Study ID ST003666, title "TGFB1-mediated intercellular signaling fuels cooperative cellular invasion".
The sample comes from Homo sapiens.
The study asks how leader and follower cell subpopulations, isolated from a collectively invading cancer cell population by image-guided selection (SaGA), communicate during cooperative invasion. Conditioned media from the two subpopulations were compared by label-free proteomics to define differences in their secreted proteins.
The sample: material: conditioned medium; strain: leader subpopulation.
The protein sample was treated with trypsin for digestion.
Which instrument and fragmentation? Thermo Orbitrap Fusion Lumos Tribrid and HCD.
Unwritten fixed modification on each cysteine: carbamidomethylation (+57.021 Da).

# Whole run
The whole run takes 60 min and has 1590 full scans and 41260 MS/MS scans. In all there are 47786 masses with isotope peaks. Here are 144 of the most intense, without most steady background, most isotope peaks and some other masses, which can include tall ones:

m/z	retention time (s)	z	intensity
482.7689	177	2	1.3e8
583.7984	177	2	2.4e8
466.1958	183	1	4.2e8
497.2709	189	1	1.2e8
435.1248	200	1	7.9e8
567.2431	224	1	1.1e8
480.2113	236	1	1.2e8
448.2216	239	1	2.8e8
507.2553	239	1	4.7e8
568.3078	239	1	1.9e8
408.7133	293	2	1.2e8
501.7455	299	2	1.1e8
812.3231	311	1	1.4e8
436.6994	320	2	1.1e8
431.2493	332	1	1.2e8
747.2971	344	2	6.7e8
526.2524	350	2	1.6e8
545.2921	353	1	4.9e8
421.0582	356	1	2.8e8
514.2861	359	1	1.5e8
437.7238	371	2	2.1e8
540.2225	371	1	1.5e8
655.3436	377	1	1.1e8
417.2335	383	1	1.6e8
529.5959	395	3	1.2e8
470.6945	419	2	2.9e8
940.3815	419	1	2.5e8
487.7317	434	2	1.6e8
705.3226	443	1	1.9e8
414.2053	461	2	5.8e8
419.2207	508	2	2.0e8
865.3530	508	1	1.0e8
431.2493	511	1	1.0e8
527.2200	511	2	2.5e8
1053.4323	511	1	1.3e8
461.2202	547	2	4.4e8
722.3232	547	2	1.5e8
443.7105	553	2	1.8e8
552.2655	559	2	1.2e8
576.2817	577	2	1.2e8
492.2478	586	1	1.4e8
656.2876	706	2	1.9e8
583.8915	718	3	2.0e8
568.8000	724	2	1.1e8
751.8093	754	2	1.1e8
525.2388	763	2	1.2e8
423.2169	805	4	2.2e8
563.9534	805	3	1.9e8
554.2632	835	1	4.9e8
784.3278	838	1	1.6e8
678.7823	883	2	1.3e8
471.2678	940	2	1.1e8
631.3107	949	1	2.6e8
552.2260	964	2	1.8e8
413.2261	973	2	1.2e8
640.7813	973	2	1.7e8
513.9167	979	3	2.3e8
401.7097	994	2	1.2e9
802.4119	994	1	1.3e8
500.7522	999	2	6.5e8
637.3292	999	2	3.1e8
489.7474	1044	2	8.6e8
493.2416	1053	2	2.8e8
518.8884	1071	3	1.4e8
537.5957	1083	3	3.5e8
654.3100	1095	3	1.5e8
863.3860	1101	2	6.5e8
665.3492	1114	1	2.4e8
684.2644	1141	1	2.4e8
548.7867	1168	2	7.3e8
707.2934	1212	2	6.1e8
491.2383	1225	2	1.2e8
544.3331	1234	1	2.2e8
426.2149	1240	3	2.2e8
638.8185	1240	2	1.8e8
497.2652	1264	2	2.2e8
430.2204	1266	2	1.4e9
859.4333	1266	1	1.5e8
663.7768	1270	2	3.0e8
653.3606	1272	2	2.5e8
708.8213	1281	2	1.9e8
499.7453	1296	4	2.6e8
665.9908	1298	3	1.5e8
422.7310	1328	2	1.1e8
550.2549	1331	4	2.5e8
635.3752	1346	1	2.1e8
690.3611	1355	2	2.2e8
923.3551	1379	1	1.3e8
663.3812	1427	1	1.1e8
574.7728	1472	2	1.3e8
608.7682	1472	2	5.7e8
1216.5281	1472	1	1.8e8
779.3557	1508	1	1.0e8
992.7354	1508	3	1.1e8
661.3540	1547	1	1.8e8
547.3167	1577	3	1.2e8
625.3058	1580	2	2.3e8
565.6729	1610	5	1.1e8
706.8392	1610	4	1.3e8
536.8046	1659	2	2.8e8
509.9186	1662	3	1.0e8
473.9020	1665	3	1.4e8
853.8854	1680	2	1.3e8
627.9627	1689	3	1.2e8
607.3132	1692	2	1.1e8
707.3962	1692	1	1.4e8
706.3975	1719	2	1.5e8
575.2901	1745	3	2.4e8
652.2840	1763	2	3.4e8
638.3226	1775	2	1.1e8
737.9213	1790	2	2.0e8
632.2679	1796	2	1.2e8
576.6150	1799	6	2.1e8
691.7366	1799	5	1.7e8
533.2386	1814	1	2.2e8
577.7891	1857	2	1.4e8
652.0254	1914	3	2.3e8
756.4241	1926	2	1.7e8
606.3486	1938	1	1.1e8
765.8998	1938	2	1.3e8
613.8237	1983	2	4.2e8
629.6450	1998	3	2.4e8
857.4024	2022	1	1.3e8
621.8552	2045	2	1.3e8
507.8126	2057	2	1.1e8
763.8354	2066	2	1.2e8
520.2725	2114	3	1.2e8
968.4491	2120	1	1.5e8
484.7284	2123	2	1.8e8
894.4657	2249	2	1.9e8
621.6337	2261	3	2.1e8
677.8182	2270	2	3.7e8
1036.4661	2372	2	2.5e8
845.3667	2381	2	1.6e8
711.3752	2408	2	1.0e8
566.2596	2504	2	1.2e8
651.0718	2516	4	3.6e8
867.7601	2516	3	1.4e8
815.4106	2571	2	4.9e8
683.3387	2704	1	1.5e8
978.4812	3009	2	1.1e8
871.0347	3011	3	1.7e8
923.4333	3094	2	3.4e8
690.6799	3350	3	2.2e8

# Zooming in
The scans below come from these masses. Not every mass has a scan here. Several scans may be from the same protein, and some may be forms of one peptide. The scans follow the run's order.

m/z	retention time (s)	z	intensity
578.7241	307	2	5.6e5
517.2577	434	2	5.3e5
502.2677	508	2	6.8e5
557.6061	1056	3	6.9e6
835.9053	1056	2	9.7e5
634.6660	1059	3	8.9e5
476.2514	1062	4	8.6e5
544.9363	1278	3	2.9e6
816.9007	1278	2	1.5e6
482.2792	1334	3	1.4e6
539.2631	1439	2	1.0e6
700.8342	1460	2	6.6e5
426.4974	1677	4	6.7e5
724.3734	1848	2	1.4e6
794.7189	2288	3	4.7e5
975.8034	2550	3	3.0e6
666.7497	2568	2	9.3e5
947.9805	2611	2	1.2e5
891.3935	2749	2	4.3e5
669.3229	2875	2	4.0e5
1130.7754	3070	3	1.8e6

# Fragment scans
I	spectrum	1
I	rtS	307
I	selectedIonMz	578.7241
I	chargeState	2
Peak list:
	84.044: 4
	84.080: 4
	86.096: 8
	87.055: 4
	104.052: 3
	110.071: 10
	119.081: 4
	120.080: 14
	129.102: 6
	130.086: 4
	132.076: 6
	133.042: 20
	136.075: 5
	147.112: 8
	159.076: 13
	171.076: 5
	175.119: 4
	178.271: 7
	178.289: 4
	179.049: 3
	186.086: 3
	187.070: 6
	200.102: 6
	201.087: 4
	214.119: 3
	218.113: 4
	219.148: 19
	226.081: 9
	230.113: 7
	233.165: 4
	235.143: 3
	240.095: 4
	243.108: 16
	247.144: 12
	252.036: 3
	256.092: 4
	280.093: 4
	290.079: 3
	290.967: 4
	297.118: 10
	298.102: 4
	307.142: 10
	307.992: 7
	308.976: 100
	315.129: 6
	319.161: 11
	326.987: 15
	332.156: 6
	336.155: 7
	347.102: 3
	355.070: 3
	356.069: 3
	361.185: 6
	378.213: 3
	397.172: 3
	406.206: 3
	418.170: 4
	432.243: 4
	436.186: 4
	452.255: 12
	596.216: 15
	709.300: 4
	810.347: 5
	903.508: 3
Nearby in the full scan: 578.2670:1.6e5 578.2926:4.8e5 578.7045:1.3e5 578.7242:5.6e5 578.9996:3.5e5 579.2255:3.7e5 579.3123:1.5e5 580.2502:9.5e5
Fragment ions: 84.044 (Imm-E-H2O); 84.080 (Imm-K-NH3); 86.096 (Imm-L/I); 129.102 (y1-H2O); 130.086 (y1-NH3); 133.042 (Imm-C(cam)); 147.112 (y1); 159.076 (a2); 187.070 (b2); 307.142 (y2); 347.102 (b3); 418.170 (y3-H2O); 436.186 (y3); 596.216 (y4); 709.300 (y5); 810.347 (y6)
Peptide matches:
- DACTICECK [99%]
Protein: Peroxidasin homolog (PXDN, Q92626)

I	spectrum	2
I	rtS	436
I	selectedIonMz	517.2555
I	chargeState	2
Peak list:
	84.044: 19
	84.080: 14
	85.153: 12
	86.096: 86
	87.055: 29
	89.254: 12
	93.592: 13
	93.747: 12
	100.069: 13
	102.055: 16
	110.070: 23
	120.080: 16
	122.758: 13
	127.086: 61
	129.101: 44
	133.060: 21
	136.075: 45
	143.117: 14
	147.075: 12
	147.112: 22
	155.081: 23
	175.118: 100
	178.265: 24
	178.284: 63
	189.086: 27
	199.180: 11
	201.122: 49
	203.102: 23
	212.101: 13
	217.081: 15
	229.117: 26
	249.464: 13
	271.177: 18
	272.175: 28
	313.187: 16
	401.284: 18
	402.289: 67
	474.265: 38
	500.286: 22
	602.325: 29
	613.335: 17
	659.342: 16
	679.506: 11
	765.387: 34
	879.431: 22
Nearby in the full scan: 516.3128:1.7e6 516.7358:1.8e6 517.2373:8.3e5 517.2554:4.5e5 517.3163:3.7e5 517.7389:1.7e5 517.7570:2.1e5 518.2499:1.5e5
Fragment ions: 84.044 (Imm-E-H2O); 86.096 (Imm-L/I); 87.055 (Imm-N); 102.055 (Imm-E); 127.086 (a2); 136.075 (Imm-Y); 155.081 (b2); 175.118 (y1); 271.177 (y2-NH3); 474.265 (y4); 602.325 (y5); 765.387 (y6); 879.431 (y7)
Peptide matches:
- GPNYQEGLR [99%]
Protein: ATP-citrate synthase (ACLY, P53396)

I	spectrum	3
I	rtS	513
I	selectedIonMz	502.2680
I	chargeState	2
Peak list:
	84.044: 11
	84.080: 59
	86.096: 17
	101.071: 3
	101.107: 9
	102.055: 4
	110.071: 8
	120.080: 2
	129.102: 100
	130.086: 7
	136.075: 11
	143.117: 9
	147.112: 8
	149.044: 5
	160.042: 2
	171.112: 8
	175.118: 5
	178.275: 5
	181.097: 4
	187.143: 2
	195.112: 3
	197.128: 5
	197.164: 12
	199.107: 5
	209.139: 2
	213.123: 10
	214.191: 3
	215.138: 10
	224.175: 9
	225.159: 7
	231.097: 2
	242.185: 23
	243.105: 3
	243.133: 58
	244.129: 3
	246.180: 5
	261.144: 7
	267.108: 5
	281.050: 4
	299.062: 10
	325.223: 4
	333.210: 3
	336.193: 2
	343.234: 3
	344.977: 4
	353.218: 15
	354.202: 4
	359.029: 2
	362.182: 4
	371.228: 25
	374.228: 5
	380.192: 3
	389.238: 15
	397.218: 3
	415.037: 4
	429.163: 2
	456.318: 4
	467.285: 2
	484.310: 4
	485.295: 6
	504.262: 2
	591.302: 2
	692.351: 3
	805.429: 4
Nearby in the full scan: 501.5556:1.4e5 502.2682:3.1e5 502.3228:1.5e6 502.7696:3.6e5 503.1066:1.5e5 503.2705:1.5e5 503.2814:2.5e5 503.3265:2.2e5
Fragment ions: 84.044 (Imm-E-H2O); 84.080 (Imm-K-NH3); 86.096 (Imm-L/I); 101.107 (Imm-K); 102.055 (Imm-E); 129.102 (y1-H2O); 130.086 (y1-NH3); 147.112 (y1); 171.112 (a2); 181.097 (b2-H2O); 199.107 (b2); 246.180 (y2); 333.210 (y3); 591.302 (y5); 692.351 (y6); 805.429 (y7)
Peptide matches:
- PTLTEESVK [80%]
Protein: Cadherin-2 (CDH2, P19022), if the peptide is right

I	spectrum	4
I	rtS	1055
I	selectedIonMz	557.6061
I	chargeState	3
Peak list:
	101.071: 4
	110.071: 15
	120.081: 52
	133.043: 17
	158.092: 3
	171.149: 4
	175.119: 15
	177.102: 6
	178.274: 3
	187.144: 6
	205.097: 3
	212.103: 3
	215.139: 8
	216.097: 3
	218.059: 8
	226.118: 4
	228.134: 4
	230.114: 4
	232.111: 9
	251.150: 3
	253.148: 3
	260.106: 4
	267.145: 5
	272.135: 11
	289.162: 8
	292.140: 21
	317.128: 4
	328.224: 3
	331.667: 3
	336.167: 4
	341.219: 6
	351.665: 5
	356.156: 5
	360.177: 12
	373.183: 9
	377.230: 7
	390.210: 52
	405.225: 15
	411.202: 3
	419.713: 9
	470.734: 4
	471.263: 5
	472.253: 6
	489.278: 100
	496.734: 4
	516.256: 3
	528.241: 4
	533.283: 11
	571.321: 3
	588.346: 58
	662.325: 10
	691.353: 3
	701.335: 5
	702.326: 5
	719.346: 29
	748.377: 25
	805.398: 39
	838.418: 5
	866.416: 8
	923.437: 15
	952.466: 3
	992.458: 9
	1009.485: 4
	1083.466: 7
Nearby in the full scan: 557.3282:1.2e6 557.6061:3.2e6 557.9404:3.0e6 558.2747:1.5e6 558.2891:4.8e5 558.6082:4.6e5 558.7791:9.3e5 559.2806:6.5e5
Fragment ions: 101.071 (Imm-Q); 110.071 (Imm-H); 120.081 (Imm-F); 133.043 (Imm-C(cam)); 158.092 (y1-NH3); 175.119 (y1); 177.102 (internal-GF-CO); 205.097 (internal-GF); 216.097 (internal-TN); 218.059 (internal-GC); 232.111 (internal-CV-CO); 251.150 (internal-HL); 260.106 (internal-CV); 267.145 (b5^2); 272.135 (y2-NH3); 289.162 (y2); 292.140 (b3); 317.128 (internal-GCV); 331.667 (b6^2); 351.665 (b7-NH3^2); 360.177 (b7^2); 373.183 (y3-NH3); 377.230 (a4); 390.210 (y3); 405.225 (b4); 471.263 (y4-H2O); 472.253 (y4-NH3); 489.278 (y4); 496.734 (y9-NH3^2); 516.256 (b5-NH3); 533.283 (b5); 571.321 (y5-NH3); 588.346 (y5); 662.325 (b6); 691.353 (a7); 701.335 (b7-H2O); 702.326 (b7-NH3); 719.346 (b7); 748.377 (y6); 805.398 (y7); 838.418 (a8); 866.416 (b8); 923.437 (b9); 952.466 (y8); 992.458 (y9-NH3); 1009.485 (y9); 1083.466 (b10)
Peptide matches:
- PGHLQEGFGCVVTNR [99%]
Protein: SERPINE1 mRNA-binding protein 1 (SERBP1, Q8NC51)

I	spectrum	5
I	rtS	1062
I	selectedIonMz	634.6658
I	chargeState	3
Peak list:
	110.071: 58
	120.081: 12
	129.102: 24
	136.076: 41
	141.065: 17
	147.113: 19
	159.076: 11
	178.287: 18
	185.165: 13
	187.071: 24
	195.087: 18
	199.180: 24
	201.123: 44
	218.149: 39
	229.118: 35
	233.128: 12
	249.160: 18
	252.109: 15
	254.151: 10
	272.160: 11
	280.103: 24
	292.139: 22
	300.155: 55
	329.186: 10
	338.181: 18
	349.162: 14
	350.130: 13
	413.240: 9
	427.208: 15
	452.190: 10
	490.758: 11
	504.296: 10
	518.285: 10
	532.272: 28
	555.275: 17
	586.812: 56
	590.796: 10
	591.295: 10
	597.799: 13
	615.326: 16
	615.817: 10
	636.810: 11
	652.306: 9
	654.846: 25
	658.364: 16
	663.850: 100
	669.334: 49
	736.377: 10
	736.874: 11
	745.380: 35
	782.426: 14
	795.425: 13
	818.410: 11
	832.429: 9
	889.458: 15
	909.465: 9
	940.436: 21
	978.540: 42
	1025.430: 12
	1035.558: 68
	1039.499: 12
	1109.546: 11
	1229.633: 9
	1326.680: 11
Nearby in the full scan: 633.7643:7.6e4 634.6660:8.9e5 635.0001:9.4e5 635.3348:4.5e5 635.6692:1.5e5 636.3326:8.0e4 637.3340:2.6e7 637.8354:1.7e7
Fragment ions: 110.071 (Imm-H); 129.102 (y1-H2O); 136.076 (Imm-Y); 147.113 (y1); 159.076 (a2); 187.071 (b2); 195.087 (internal-GH); 201.123 (y2-NH3); 218.149 (y2); 229.118 (internal-DI); 252.109 (internal-HN); 254.151 (internal-GPV); 272.160 (a3); 292.139 (internal-PGH); 300.155 (b3); 329.186 (y3-H2O); 349.162 (internal-PGHG); 413.240 (b4); 452.190 (internal-HNAE); 518.285 (y10^2); 532.272 (y5); 586.812 (y11^2); 615.326 (y12^2); 652.306 (y6-NH3); 654.846 (y13-H2O^2); 663.850 (y13^2); 669.334 (y6); 736.377 (y14-H2O^2); 736.874 (y14-NH3^2); 745.380 (y14^2); 978.540 (y9); 1035.558 (y10); 1229.633 (y12); 1326.680 (y13)
Peptide matches:
- ADIIYPGHGPVIHNAEAK [99%]
Protein: Endoribonuclease LACTB2 (LACTB2, Q53H82)

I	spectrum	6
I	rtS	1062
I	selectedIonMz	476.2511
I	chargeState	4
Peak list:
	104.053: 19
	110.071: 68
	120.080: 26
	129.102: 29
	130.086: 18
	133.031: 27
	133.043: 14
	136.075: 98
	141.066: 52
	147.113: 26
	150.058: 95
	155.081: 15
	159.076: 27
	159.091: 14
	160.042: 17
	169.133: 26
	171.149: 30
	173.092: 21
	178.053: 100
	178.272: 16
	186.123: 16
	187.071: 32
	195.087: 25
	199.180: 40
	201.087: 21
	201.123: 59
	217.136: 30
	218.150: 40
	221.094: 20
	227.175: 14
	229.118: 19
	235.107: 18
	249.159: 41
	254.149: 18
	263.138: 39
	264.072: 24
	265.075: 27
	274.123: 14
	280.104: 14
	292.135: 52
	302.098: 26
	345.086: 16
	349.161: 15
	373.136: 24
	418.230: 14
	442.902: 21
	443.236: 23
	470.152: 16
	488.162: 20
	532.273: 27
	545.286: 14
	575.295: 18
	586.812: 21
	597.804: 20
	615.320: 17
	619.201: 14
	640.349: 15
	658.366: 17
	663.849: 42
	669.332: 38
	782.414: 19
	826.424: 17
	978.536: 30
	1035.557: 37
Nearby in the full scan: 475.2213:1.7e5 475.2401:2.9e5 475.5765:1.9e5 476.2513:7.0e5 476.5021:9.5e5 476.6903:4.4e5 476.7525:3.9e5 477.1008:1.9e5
Same neutral mass as scan 5, at another charge and at about the same time. Shared peaks include that scan's y2, y5, y6, y9, y10, y11^2, y12^2 and y13^2.
Fragment ions: 110.071 (Imm-H); 129.102 (y1-H2O); 130.086 (y1-NH3); 136.075 (Imm-Y); 147.113 (y1); 159.076 (a2); 187.071 (b2); 201.123 (y2-NH3); 218.150 (y2); 254.149 (internal-GPV); 349.161 (internal-PGHG); 418.230 (y4); 442.902 (y13^3); 443.236 (y13^3 iso1); 532.273 (y5); 545.286 (internal-PGHGPV); 586.812 (y11^2); 615.320 (y12^2); 663.849 (y13^2); 669.332 (y6); 782.414 (y7); 978.536 (y9); 1035.557 (y10)
Peptide matches:
- ADIIYPGHGPVIHNAEAK [99%]
Protein: Endoribonuclease LACTB2 (LACTB2, Q53H82)

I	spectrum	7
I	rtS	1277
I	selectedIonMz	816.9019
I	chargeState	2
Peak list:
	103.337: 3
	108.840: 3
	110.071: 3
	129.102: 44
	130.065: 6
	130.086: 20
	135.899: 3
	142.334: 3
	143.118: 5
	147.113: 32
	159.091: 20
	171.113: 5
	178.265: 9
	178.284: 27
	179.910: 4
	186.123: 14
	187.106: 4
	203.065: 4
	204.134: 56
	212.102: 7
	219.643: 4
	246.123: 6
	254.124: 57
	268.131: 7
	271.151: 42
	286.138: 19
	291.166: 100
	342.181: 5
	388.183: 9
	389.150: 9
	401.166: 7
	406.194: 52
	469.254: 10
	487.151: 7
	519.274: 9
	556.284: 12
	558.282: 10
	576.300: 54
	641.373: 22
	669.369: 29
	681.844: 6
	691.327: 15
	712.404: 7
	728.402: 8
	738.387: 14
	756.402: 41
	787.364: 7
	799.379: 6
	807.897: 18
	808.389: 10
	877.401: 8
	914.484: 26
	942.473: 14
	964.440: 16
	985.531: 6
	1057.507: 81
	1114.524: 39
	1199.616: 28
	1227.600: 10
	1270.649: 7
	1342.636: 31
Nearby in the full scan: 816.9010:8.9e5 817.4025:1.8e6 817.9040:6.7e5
Fragment ions: 129.102 (y1-H2O); 130.086 (y1-NH3); 143.118 (internal-GL-CO); 147.113 (y1); 159.091 (Imm-W); 171.113 (internal-GL); 186.123 (y2-H2O); 187.106 (y2-NH3); 203.065 (internal-DS); 204.134 (y2); 254.124 (b2-NH3); 268.131 (internal-PTS-H2O); 271.151 (b2); 286.138 (internal-PTS); 291.166 (y3); 388.183 (y4-H2O); 401.166 (internal-DGLD); 406.194 (y4); 469.254 (b4); 519.274 (y5); 556.284 (b5); 558.282 (y6-H2O); 576.300 (y6); 641.373 (a6); 669.369 (b6); 691.327 (y7); 728.402 (a7); 738.387 (b7-H2O); 756.402 (b7); 807.897 (p-H2O^2); 808.389 (p-NH3^2); 877.401 (y8); 914.484 (a8); 942.473 (b8); 964.440 (y9); 1057.507 (b9); 1114.524 (b10); 1199.616 (a11); 1227.600 (b11); 1342.636 (b12)
Peptide matches:
- NRPTSISWDGLDSGK [99%]
Protein: Phosphatidylethanolamine-binding protein 1 (PEBP1, P30086)

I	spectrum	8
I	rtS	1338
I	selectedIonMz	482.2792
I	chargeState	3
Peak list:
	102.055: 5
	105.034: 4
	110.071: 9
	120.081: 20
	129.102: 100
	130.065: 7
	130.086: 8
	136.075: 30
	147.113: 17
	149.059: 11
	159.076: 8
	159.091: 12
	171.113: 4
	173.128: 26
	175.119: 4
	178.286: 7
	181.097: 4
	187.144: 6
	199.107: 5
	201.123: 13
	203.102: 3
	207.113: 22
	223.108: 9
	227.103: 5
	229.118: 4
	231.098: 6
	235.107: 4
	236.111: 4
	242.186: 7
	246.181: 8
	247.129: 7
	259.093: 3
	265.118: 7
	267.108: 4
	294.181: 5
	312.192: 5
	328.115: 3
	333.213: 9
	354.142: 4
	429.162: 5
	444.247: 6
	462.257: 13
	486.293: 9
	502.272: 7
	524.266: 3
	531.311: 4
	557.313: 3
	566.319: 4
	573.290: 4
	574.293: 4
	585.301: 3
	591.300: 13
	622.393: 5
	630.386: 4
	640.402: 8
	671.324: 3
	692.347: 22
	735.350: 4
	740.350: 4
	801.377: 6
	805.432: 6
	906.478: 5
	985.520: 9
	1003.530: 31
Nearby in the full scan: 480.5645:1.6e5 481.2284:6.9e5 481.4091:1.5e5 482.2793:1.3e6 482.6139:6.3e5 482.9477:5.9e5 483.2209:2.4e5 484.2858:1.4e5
Fragment ions: 102.055 (Imm-E); 129.102 (y1-H2O); 130.086 (y1-NH3); 147.113 (y1); 173.128 (a2); 201.123 (b2); 246.181 (y2); 312.192 (b6-NH3^2); 333.213 (y3); 444.247 (y4-H2O); 462.257 (y4); 502.272 (y9^2); 557.313 (y10-H2O^2); 566.319 (y10^2); 573.290 (y5-H2O); 591.300 (y5); 622.393 (b6-H2O); 640.402 (b6); 671.324 (internal-PTLTEE); 692.347 (y6); 805.432 (y7); 906.478 (y8); 985.520 (y9-H2O); 1003.530 (y9)
Peptide matches:
- LSLKPTLTEESVK [99%]
Protein: Cadherin-2 (CDH2, P19022)

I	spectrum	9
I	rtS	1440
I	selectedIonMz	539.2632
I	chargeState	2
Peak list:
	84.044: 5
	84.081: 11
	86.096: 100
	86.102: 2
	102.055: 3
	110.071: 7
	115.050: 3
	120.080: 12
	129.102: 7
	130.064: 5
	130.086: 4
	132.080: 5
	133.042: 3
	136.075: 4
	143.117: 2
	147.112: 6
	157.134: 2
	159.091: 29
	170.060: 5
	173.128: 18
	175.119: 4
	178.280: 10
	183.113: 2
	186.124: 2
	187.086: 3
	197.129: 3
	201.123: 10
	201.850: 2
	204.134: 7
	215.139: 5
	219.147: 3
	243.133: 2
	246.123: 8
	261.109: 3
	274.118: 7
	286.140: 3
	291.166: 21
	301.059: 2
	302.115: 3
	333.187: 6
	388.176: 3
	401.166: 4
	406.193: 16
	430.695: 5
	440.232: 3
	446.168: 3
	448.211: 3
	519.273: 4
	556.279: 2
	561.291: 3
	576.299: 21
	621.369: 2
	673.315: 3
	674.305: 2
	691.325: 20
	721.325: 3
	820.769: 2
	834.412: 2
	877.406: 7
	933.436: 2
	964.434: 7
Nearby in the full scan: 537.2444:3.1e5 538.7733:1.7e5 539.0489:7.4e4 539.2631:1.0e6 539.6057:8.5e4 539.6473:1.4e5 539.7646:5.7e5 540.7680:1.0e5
Against scan 7, this peptide measures about 555.28 Da lighter. Shared peaks include that scan's y2, y3, y4, y5, y6, y7, y8 and y9. Moved by the same mass: scan 7's b7 to 201.123 (b2 here).
Fragment ions: 84.081 (Imm-K-NH3); 86.096 (Imm-L/I); 129.102 (y1-H2O); 130.086 (y1-NH3); 147.112 (y1); 159.091 (Imm-W); 173.128 (a2); 183.113 (b2-H2O); 186.124 (y2-H2O); 201.123 (b2); 204.134 (y2); 246.123 (internal-SW-CO); 274.118 (internal-SW); 286.140 (internal-DGL); 291.166 (y3); 302.115 (internal-WD); 401.166 (internal-DGLD); 406.193 (y4); 430.695 (y8-NH3^2); 446.168 (internal-SWDG); 519.273 (y5); 576.299 (y6); 673.315 (y7-H2O); 691.325 (y7); 877.406 (y8); 964.434 (y9)
Peptide matches:
- ISWDGLDSGK [99%]
Protein: Phosphatidylethanolamine-binding protein 1 (PEBP1, P30086)

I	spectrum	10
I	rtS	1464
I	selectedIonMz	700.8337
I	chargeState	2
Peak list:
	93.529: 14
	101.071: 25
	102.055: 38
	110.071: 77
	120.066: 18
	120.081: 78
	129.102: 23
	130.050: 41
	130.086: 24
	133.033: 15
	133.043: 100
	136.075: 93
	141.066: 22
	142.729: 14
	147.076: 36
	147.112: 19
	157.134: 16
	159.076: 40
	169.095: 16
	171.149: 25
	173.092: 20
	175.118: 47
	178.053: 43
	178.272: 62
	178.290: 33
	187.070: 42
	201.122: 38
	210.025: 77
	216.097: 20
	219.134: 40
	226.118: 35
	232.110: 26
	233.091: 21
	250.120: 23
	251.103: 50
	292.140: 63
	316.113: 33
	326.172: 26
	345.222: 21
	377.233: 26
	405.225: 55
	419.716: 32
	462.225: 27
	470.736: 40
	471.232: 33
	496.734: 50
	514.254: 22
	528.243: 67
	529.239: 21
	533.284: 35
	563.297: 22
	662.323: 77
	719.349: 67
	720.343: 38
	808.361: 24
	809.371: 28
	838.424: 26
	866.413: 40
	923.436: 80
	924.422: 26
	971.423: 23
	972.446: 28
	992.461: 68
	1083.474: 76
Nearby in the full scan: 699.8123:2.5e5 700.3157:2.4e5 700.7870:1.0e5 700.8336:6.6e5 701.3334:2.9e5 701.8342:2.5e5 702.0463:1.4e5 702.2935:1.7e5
Compared with scan 4, the neutral mass is about 270.14 Da lighter. Shared peaks include that scan's b3, b4, b5, b6, b7, b8, b9 and b10. Moved by the same mass: that scan's y3 to 120.066 (y1 here), y4 to 219.134 (y2 here).
Fragment ions: 101.071 (Imm-Q); 102.055 (y1-H2O); 110.071 (Imm-H); 120.066 (y1); 120.081 (Imm-F); 133.043 (Imm-C(cam)); 201.122 (y2-H2O); 219.134 (y2); 292.140 (b3); 377.233 (a4); 405.225 (b4); 462.225 (b9^2); 533.284 (b5); 662.323 (b6); 719.349 (b7); 838.424 (a8); 866.413 (b8); 923.436 (b9); 1083.474 (b10)
Peptide matches:
- PGHLQEGFGCVVT [99%]
Protein: SERPINE1 mRNA-binding protein 1 (SERBP1, Q8NC51)

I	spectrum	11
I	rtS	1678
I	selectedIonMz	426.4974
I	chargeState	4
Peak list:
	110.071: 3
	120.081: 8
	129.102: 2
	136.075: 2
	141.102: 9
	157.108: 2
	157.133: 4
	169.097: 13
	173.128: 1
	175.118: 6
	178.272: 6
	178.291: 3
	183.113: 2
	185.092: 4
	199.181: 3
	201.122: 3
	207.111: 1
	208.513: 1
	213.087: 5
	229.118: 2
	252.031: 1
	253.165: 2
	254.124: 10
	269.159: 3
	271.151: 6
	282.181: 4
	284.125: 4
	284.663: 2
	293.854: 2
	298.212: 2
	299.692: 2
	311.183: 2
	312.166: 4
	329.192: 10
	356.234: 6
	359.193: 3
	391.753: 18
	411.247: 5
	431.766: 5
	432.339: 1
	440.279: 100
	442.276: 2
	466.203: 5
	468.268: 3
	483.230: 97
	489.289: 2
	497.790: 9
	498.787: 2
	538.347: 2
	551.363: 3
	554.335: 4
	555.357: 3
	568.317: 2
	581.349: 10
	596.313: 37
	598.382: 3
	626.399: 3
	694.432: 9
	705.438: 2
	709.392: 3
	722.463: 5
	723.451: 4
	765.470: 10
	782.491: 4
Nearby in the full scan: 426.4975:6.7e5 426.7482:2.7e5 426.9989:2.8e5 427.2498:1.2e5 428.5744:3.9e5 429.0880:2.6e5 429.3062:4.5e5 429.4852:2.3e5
Fragment ions: 141.102 (internal-PA-CO); 157.108 (y1-H2O); 169.097 (internal-PA); 175.118 (y1); 185.092 (internal-PD-CO); 201.122 (internal-DI-CO); 213.087 (internal-PD); 229.118 (internal-DI); 254.124 (b2-NH3); 271.151 (b2); 282.181 (internal-PAI); 284.125 (internal-DPA); 293.854 (y8^3); 298.212 (internal-AIL); 299.692 (y5^2); 311.183 (y3-H2O); 312.166 (y3-NH3); 329.192 (y3); 356.234 (y6^2); 391.753 (y7^2); 431.766 (y8-NH3^2); 440.279 (y8^2); 466.203 (b4-NH3); 468.268 (y4-NH3); 483.230 (b4); 497.790 (y9^2); 551.363 (internal-PAILR); 554.335 (y10^2); 568.317 (a5); 581.349 (y5-NH3); 596.313 (b5); 598.382 (y5); 694.432 (y6-NH3); 709.392 (b6); 765.470 (y7-NH3); 782.491 (y7)
Peptide matches:
- NRPDIIDPAILRPGR [80%]
- NRPDLLDPALLRPGR [10%]
- NRPDILDPALLRPGR [10%]
The sequence fits with Ile and with Leu.
Protein: Transitional endoplasmic reticulum ATPase (VCP, P55072) (or a close relative)

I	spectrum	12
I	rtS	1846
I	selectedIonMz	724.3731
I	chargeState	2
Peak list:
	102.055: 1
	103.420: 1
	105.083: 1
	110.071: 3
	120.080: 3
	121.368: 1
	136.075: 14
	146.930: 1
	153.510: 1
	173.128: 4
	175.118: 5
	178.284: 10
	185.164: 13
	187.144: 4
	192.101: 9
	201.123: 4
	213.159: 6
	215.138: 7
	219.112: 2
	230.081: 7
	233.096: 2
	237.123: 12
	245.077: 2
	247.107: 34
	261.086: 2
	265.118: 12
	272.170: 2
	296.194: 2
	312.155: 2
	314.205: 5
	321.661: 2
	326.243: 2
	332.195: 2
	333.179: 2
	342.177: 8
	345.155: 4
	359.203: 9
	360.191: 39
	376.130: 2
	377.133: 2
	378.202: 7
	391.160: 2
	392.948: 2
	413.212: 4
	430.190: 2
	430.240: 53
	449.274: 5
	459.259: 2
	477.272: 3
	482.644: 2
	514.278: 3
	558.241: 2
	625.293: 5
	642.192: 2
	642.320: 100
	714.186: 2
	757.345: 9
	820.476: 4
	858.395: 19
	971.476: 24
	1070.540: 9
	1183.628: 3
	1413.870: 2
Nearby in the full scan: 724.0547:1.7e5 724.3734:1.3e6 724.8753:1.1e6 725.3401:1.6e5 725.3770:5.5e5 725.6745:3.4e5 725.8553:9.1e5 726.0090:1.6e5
Fragment ions: 136.075 (Imm-Y); 175.118 (y1); 185.164 (internal-LV-CO); 187.144 (internal-TL-CO); 213.159 (internal-LV); 215.138 (internal-TL); 237.123 (a2); 247.107 (b2-H2O); 265.118 (b2); 296.194 (internal-TLV-H2O); 314.205 (internal-TLV); 321.661 (y6^2); 326.243 (internal-LVL); 342.177 (y3-NH3); 359.203 (y3); 360.191 (b3-H2O); 378.202 (b3); 413.212 (y4-NH3); 430.240 (y4); 449.274 (a4); 459.259 (b4-H2O); 477.272 (b4); 625.293 (y6-NH3); 642.320 (y6); 757.345 (y7); 858.395 (y8); 971.476 (y9); 1070.540 (y10); 1183.628 (y11)
Peptide matches:
- YTLVLTDPDAPSR [99%]
Protein: Phosphatidylethanolamine-binding protein 1 (PEBP1, P30086)

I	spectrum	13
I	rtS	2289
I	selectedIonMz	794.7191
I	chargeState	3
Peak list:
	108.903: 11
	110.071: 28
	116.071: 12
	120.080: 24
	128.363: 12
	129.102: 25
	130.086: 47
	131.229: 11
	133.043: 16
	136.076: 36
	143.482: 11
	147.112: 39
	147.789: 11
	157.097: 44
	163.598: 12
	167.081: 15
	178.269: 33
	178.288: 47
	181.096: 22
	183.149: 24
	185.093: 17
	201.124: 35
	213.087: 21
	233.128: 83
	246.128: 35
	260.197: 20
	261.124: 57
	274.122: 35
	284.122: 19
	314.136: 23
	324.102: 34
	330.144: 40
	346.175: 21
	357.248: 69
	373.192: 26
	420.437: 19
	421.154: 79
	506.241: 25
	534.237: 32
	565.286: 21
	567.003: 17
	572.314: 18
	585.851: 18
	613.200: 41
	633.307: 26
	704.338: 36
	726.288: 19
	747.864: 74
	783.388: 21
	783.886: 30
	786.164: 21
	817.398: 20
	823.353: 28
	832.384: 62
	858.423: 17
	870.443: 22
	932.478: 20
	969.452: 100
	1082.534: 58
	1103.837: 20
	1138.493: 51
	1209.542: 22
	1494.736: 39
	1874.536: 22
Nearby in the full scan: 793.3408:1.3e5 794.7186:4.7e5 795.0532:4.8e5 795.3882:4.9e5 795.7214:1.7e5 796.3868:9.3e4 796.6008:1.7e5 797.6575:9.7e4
Fragment ions: 110.071 (Imm-H); 129.102 (y1-H2O); 130.086 (y1-NH3); 133.043 (Imm-C(cam)); 136.076 (Imm-Y); 147.112 (y1); 157.097 (a2); 167.081 (b2-H2O); 185.093 (b2); 260.197 (y2); 314.136 (internal-PDT); 357.248 (y3); 373.192 (internal-CIV); 421.154 (internal-PYC); 534.237 (internal-PYCI); 633.307 (y11-NH3^2); 747.864 (y13^2); 783.388 (y14^2); 783.886 (y14^2 iso1); 817.398 (b7); 832.384 (y7); 969.452 (y8); 1082.534 (y9); 1494.736 (y13)
Peptide matches:
- PSPYCIVAPDTVIHCEGEPIK [90%]
Protein: Transitional endoplasmic reticulum ATPase (VCP, P55072)

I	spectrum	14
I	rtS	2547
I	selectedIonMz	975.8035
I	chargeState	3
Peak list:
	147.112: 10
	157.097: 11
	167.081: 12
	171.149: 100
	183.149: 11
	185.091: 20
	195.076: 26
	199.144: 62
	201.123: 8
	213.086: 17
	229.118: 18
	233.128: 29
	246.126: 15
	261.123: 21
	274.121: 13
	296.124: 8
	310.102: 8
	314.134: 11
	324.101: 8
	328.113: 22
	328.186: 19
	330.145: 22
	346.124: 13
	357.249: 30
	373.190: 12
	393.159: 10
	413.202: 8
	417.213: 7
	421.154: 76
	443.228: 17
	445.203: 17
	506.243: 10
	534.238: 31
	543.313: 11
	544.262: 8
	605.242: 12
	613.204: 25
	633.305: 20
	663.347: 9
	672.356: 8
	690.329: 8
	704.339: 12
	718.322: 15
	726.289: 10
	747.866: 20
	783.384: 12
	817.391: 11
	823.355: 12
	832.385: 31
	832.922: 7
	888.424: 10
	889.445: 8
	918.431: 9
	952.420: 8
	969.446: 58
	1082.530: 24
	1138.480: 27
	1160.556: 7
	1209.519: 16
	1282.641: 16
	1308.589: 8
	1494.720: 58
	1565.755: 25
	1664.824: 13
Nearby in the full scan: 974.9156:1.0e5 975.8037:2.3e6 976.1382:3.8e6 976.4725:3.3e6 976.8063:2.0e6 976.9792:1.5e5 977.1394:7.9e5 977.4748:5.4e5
Compared with scan 13, the neutral mass is about 543.25 Da heavier. Shared peaks include scan 13's y1, y3, y7, y8, y9, y13, y13^2 and y14^2.
Fragment ions: 147.112 (y1); 157.097 (internal-PS-CO); 167.081 (internal-PS-H2O); 171.149 (a2); 185.091 (internal-PS); 199.144 (b2); 201.123 (internal-TV); 213.086 (internal-DP); 229.118 (internal-VE); 233.128 (internal-PY-CO); 246.126 (internal-CI-CO); 261.123 (internal-PY); 274.121 (internal-CI); 296.124 (internal-TDP-H2O); 314.134 (internal-TDP); 324.101 (internal-YC); 328.113 (internal-ETD-H2O); 328.186 (b3); 346.124 (internal-ETD); 357.249 (y3); 373.190 (internal-CIV); 413.202 (internal-PDTV); 421.154 (internal-PYC); 534.238 (internal-PYCI); 543.313 (y5); 544.262 (b5); 605.242 (internal-PSPYC); 633.305 (internal-PYCIV); 663.347 (internal-PDTVIH); 672.356 (y6); 690.329 (y12-H2O^2); 704.339 (internal-PYCIVA); 718.322 (internal-PSPYCI); 747.866 (y13^2); 783.384 (y14^2); 832.385 (y7); 832.922 (y15^2); 952.420 (y8-NH3); 969.446 (y8); 1082.530 (y9); 1282.641 (y11); 1494.720 (y13); 1565.755 (y14); 1664.824 (y15)
Peptide matches:
- VVETDPSPYCIVAPDTVIHCEGEPIK [99%]
Protein: Transitional endoplasmic reticulum ATPase (VCP, P55072)

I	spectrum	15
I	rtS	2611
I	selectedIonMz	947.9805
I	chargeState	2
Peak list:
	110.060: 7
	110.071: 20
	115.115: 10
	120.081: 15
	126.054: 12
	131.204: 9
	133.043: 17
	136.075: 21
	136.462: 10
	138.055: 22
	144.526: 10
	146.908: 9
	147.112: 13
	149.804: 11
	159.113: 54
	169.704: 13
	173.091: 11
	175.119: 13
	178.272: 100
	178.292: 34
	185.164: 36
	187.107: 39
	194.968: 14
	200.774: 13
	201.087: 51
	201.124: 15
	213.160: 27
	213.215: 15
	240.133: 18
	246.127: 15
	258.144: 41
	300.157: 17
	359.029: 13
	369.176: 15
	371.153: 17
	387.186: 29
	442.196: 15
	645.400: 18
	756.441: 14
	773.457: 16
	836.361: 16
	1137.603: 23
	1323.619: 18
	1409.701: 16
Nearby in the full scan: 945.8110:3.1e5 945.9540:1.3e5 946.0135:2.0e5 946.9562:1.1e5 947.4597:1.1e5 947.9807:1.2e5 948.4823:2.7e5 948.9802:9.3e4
Fragment ions: 120.081 (Imm-F); 133.043 (Imm-C(cam)); 147.112 (y1); 159.113 (a2); 187.107 (b2); 240.133 (b3-H2O); 258.144 (b3); 300.157 (internal-VAE); 369.176 (b4-H2O); 387.186 (b4); 1409.701 (y12)
Peptide matches:
- SVAEVCITFDQANLTVK [90%]
Protein: Galectin-1 (LGALS1, P09382)

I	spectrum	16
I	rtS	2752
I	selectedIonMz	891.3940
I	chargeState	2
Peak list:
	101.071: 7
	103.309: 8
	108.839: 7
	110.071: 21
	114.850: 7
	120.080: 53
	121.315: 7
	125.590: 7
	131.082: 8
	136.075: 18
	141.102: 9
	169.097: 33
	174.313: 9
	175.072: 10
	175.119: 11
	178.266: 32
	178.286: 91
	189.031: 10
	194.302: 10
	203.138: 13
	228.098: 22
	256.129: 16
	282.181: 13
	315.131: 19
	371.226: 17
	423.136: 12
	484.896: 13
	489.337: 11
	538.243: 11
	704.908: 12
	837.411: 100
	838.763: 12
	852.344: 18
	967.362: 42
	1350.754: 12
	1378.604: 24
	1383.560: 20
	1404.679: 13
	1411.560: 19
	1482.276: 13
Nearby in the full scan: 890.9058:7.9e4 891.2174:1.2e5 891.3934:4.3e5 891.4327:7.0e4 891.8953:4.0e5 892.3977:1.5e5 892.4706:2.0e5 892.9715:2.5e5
Fragment ions: 120.080 (Imm-F); 175.072 (b2); 203.138 (y2); 228.098 (b3-H2O); 256.129 (internal-SAP); 282.181 (internal-PAL); 315.131 (b4-H2O); 371.226 (y4); 852.344 (b9); 967.362 (b10); 1378.604 (y13); 1383.560 (a14); 1411.560 (b14)
Peptide matches:
- SSASAPDVDDPEAFPALA with a sodium ion in place of a proton (+21.982 Da) (unlocalised) [40%]
Protein: SERPINE1 mRNA-binding protein 1 (SERBP1, Q8NC51), if the peptide is right

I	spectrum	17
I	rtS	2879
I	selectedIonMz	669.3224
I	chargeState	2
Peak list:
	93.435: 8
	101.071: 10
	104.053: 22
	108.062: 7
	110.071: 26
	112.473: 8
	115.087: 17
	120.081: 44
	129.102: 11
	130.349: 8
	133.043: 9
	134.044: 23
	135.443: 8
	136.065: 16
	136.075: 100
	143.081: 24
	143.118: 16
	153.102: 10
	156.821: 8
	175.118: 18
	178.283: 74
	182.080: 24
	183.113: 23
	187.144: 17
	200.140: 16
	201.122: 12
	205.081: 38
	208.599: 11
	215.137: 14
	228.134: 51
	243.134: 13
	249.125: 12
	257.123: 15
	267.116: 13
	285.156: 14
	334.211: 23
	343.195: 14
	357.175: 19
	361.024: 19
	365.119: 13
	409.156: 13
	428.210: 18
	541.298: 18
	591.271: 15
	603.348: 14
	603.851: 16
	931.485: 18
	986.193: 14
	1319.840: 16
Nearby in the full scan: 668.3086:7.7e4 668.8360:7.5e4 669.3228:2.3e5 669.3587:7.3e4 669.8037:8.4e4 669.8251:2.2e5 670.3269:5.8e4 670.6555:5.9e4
Fragment ions: 104.053 (Imm-M); 134.044 (y1); 136.075 (Imm-Y); 200.140 (a2); 205.081 (y2); 228.134 (b2); 357.175 (internal-NLE); 409.156 (internal-NYM); 428.210 (internal-NLEA); 541.298 (b5); 931.485 (b8)
Peptide matches:
- LNLEAINYMAAD [80%]
Protein: Galectin-1 (LGALS1, P09382), if the peptide is right

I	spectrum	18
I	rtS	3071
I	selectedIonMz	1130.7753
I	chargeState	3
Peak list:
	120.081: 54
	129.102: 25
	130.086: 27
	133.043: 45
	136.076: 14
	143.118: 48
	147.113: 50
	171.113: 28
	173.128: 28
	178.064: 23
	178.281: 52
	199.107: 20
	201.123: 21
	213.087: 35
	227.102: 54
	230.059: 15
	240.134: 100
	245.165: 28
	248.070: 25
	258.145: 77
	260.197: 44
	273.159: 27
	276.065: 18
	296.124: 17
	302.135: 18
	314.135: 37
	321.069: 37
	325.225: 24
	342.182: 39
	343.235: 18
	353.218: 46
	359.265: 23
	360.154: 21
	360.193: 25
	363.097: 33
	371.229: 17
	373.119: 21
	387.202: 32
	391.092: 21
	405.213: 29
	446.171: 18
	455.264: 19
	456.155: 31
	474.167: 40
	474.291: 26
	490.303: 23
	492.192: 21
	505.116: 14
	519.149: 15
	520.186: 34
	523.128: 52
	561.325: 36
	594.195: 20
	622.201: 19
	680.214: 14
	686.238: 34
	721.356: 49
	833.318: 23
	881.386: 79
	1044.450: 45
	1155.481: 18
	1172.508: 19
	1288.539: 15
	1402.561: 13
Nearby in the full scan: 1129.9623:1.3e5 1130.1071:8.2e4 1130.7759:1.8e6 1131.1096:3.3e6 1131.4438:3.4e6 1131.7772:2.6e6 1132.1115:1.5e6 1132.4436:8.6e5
Fragment ions: 120.081 (Imm-F); 129.102 (y1-H2O); 130.086 (y1-NH3); 133.043 (Imm-C(cam)); 136.076 (Imm-Y); 143.118 (a2); 147.113 (y1); 171.113 (b2); 173.128 (internal-LS-CO); 199.107 (internal-PE-CO); 201.123 (internal-LS); 213.087 (internal-PD); 227.102 (internal-PE); 230.059 (internal-SC-H2O); 240.134 (b3-H2O); 248.070 (internal-SC); 258.145 (b3); 260.197 (y2); 276.065 (internal-CD); 296.124 (internal-PES-H2O); 302.135 (internal-SDV); 314.135 (internal-PES); 321.069 (internal-CC); 343.235 (a4); 353.218 (b4-H2O); 359.265 (y3); 360.154 (internal-PDF); 363.097 (internal-CSD); 371.229 (b4); 373.119 (internal-CPD); 391.092 (internal-CDD); 474.167 (internal-PESC); 474.291 (y4); 519.149 (internal-CDDQ); 520.186 (internal-CPDF); 523.128 (internal-CCSD); 561.325 (y5); 680.214 (internal-PDFCC); 721.356 (y6); 881.386 (y7); 1044.450 (y8); 1155.481 (y9-NH3); 1172.508 (y9); 1402.561 (y11)
Peptide matches:
- GLSLFPESCPDFCCGTCDDQYCCSDVLK [90%]
Protein: Protein shisa-5 (SHISA5, Q8N114)

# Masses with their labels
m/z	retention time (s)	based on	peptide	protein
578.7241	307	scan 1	DACTICECK	PXDN
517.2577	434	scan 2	GPNYQEGLR	ACLY
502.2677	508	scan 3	PTLTEESVK (uncertain)	CDH2, if the peptide is right
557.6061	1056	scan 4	PGHLQEGFGCVVTNR	SERBP1
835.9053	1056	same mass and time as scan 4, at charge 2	PGHLQEGFGCVVTNR	SERBP1
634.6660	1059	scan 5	ADIIYPGHGPVIHNAEAK	LACTB2
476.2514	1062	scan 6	ADIIYPGHGPVIHNAEAK	LACTB2
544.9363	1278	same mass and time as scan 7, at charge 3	NRPTSISWDGLDSGK	PEBP1
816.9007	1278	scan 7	NRPTSISWDGLDSGK	PEBP1
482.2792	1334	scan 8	LSLKPTLTEESVK	CDH2
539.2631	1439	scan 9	ISWDGLDSGK	PEBP1
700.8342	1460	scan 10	PGHLQEGFGCVVT	SERBP1
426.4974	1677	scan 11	NRPDIIDPAILRPGR (I or L uncertain)	VCP (or a close relative)
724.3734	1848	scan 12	YTLVLTDPDAPSR	PEBP1
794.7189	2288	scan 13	PSPYCIVAPDTVIHCEGEPIK	VCP
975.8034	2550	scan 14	VVETDPSPYCIVAPDTVIHCEGEPIK	VCP
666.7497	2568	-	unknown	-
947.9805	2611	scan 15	SVAEVCITFDQANLTVK	LGALS1
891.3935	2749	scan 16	SSASAPDVDDPEAFPALA and a sodium ion in place of a proton (+21.982 Da), position not fixed by the fragments (only a guess)	SERBP1, if the peptide is right
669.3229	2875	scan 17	LNLEAINYMAAD (uncertain)	LGALS1, if the peptide is right
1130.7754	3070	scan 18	GLSLFPESCPDFCCGTCDDQYCCSDVLK	SHISA5

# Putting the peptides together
- Scans 4 and 10: 2 peptides of SERPINE1 mRNA-binding protein 1 (SERBP1, Q8NC51). These scans cover residues 2-16 of its 408 residues. Scan 16 may belong here too.
- Scans 7, 9 and 12: 3 peptides of Phosphatidylethanolamine-binding protein 1 (PEBP1, P30086). These scans cover residues 48-62 and 64-76 of its 187 residues.
- Scans 11, 13 and 14: 3 peptides of Transitional endoplasmic reticulum ATPase (VCP, P55072). These scans cover residues 165-190 and 624-638 of its 806 residues. 1 of the peptides could also come from a close relative.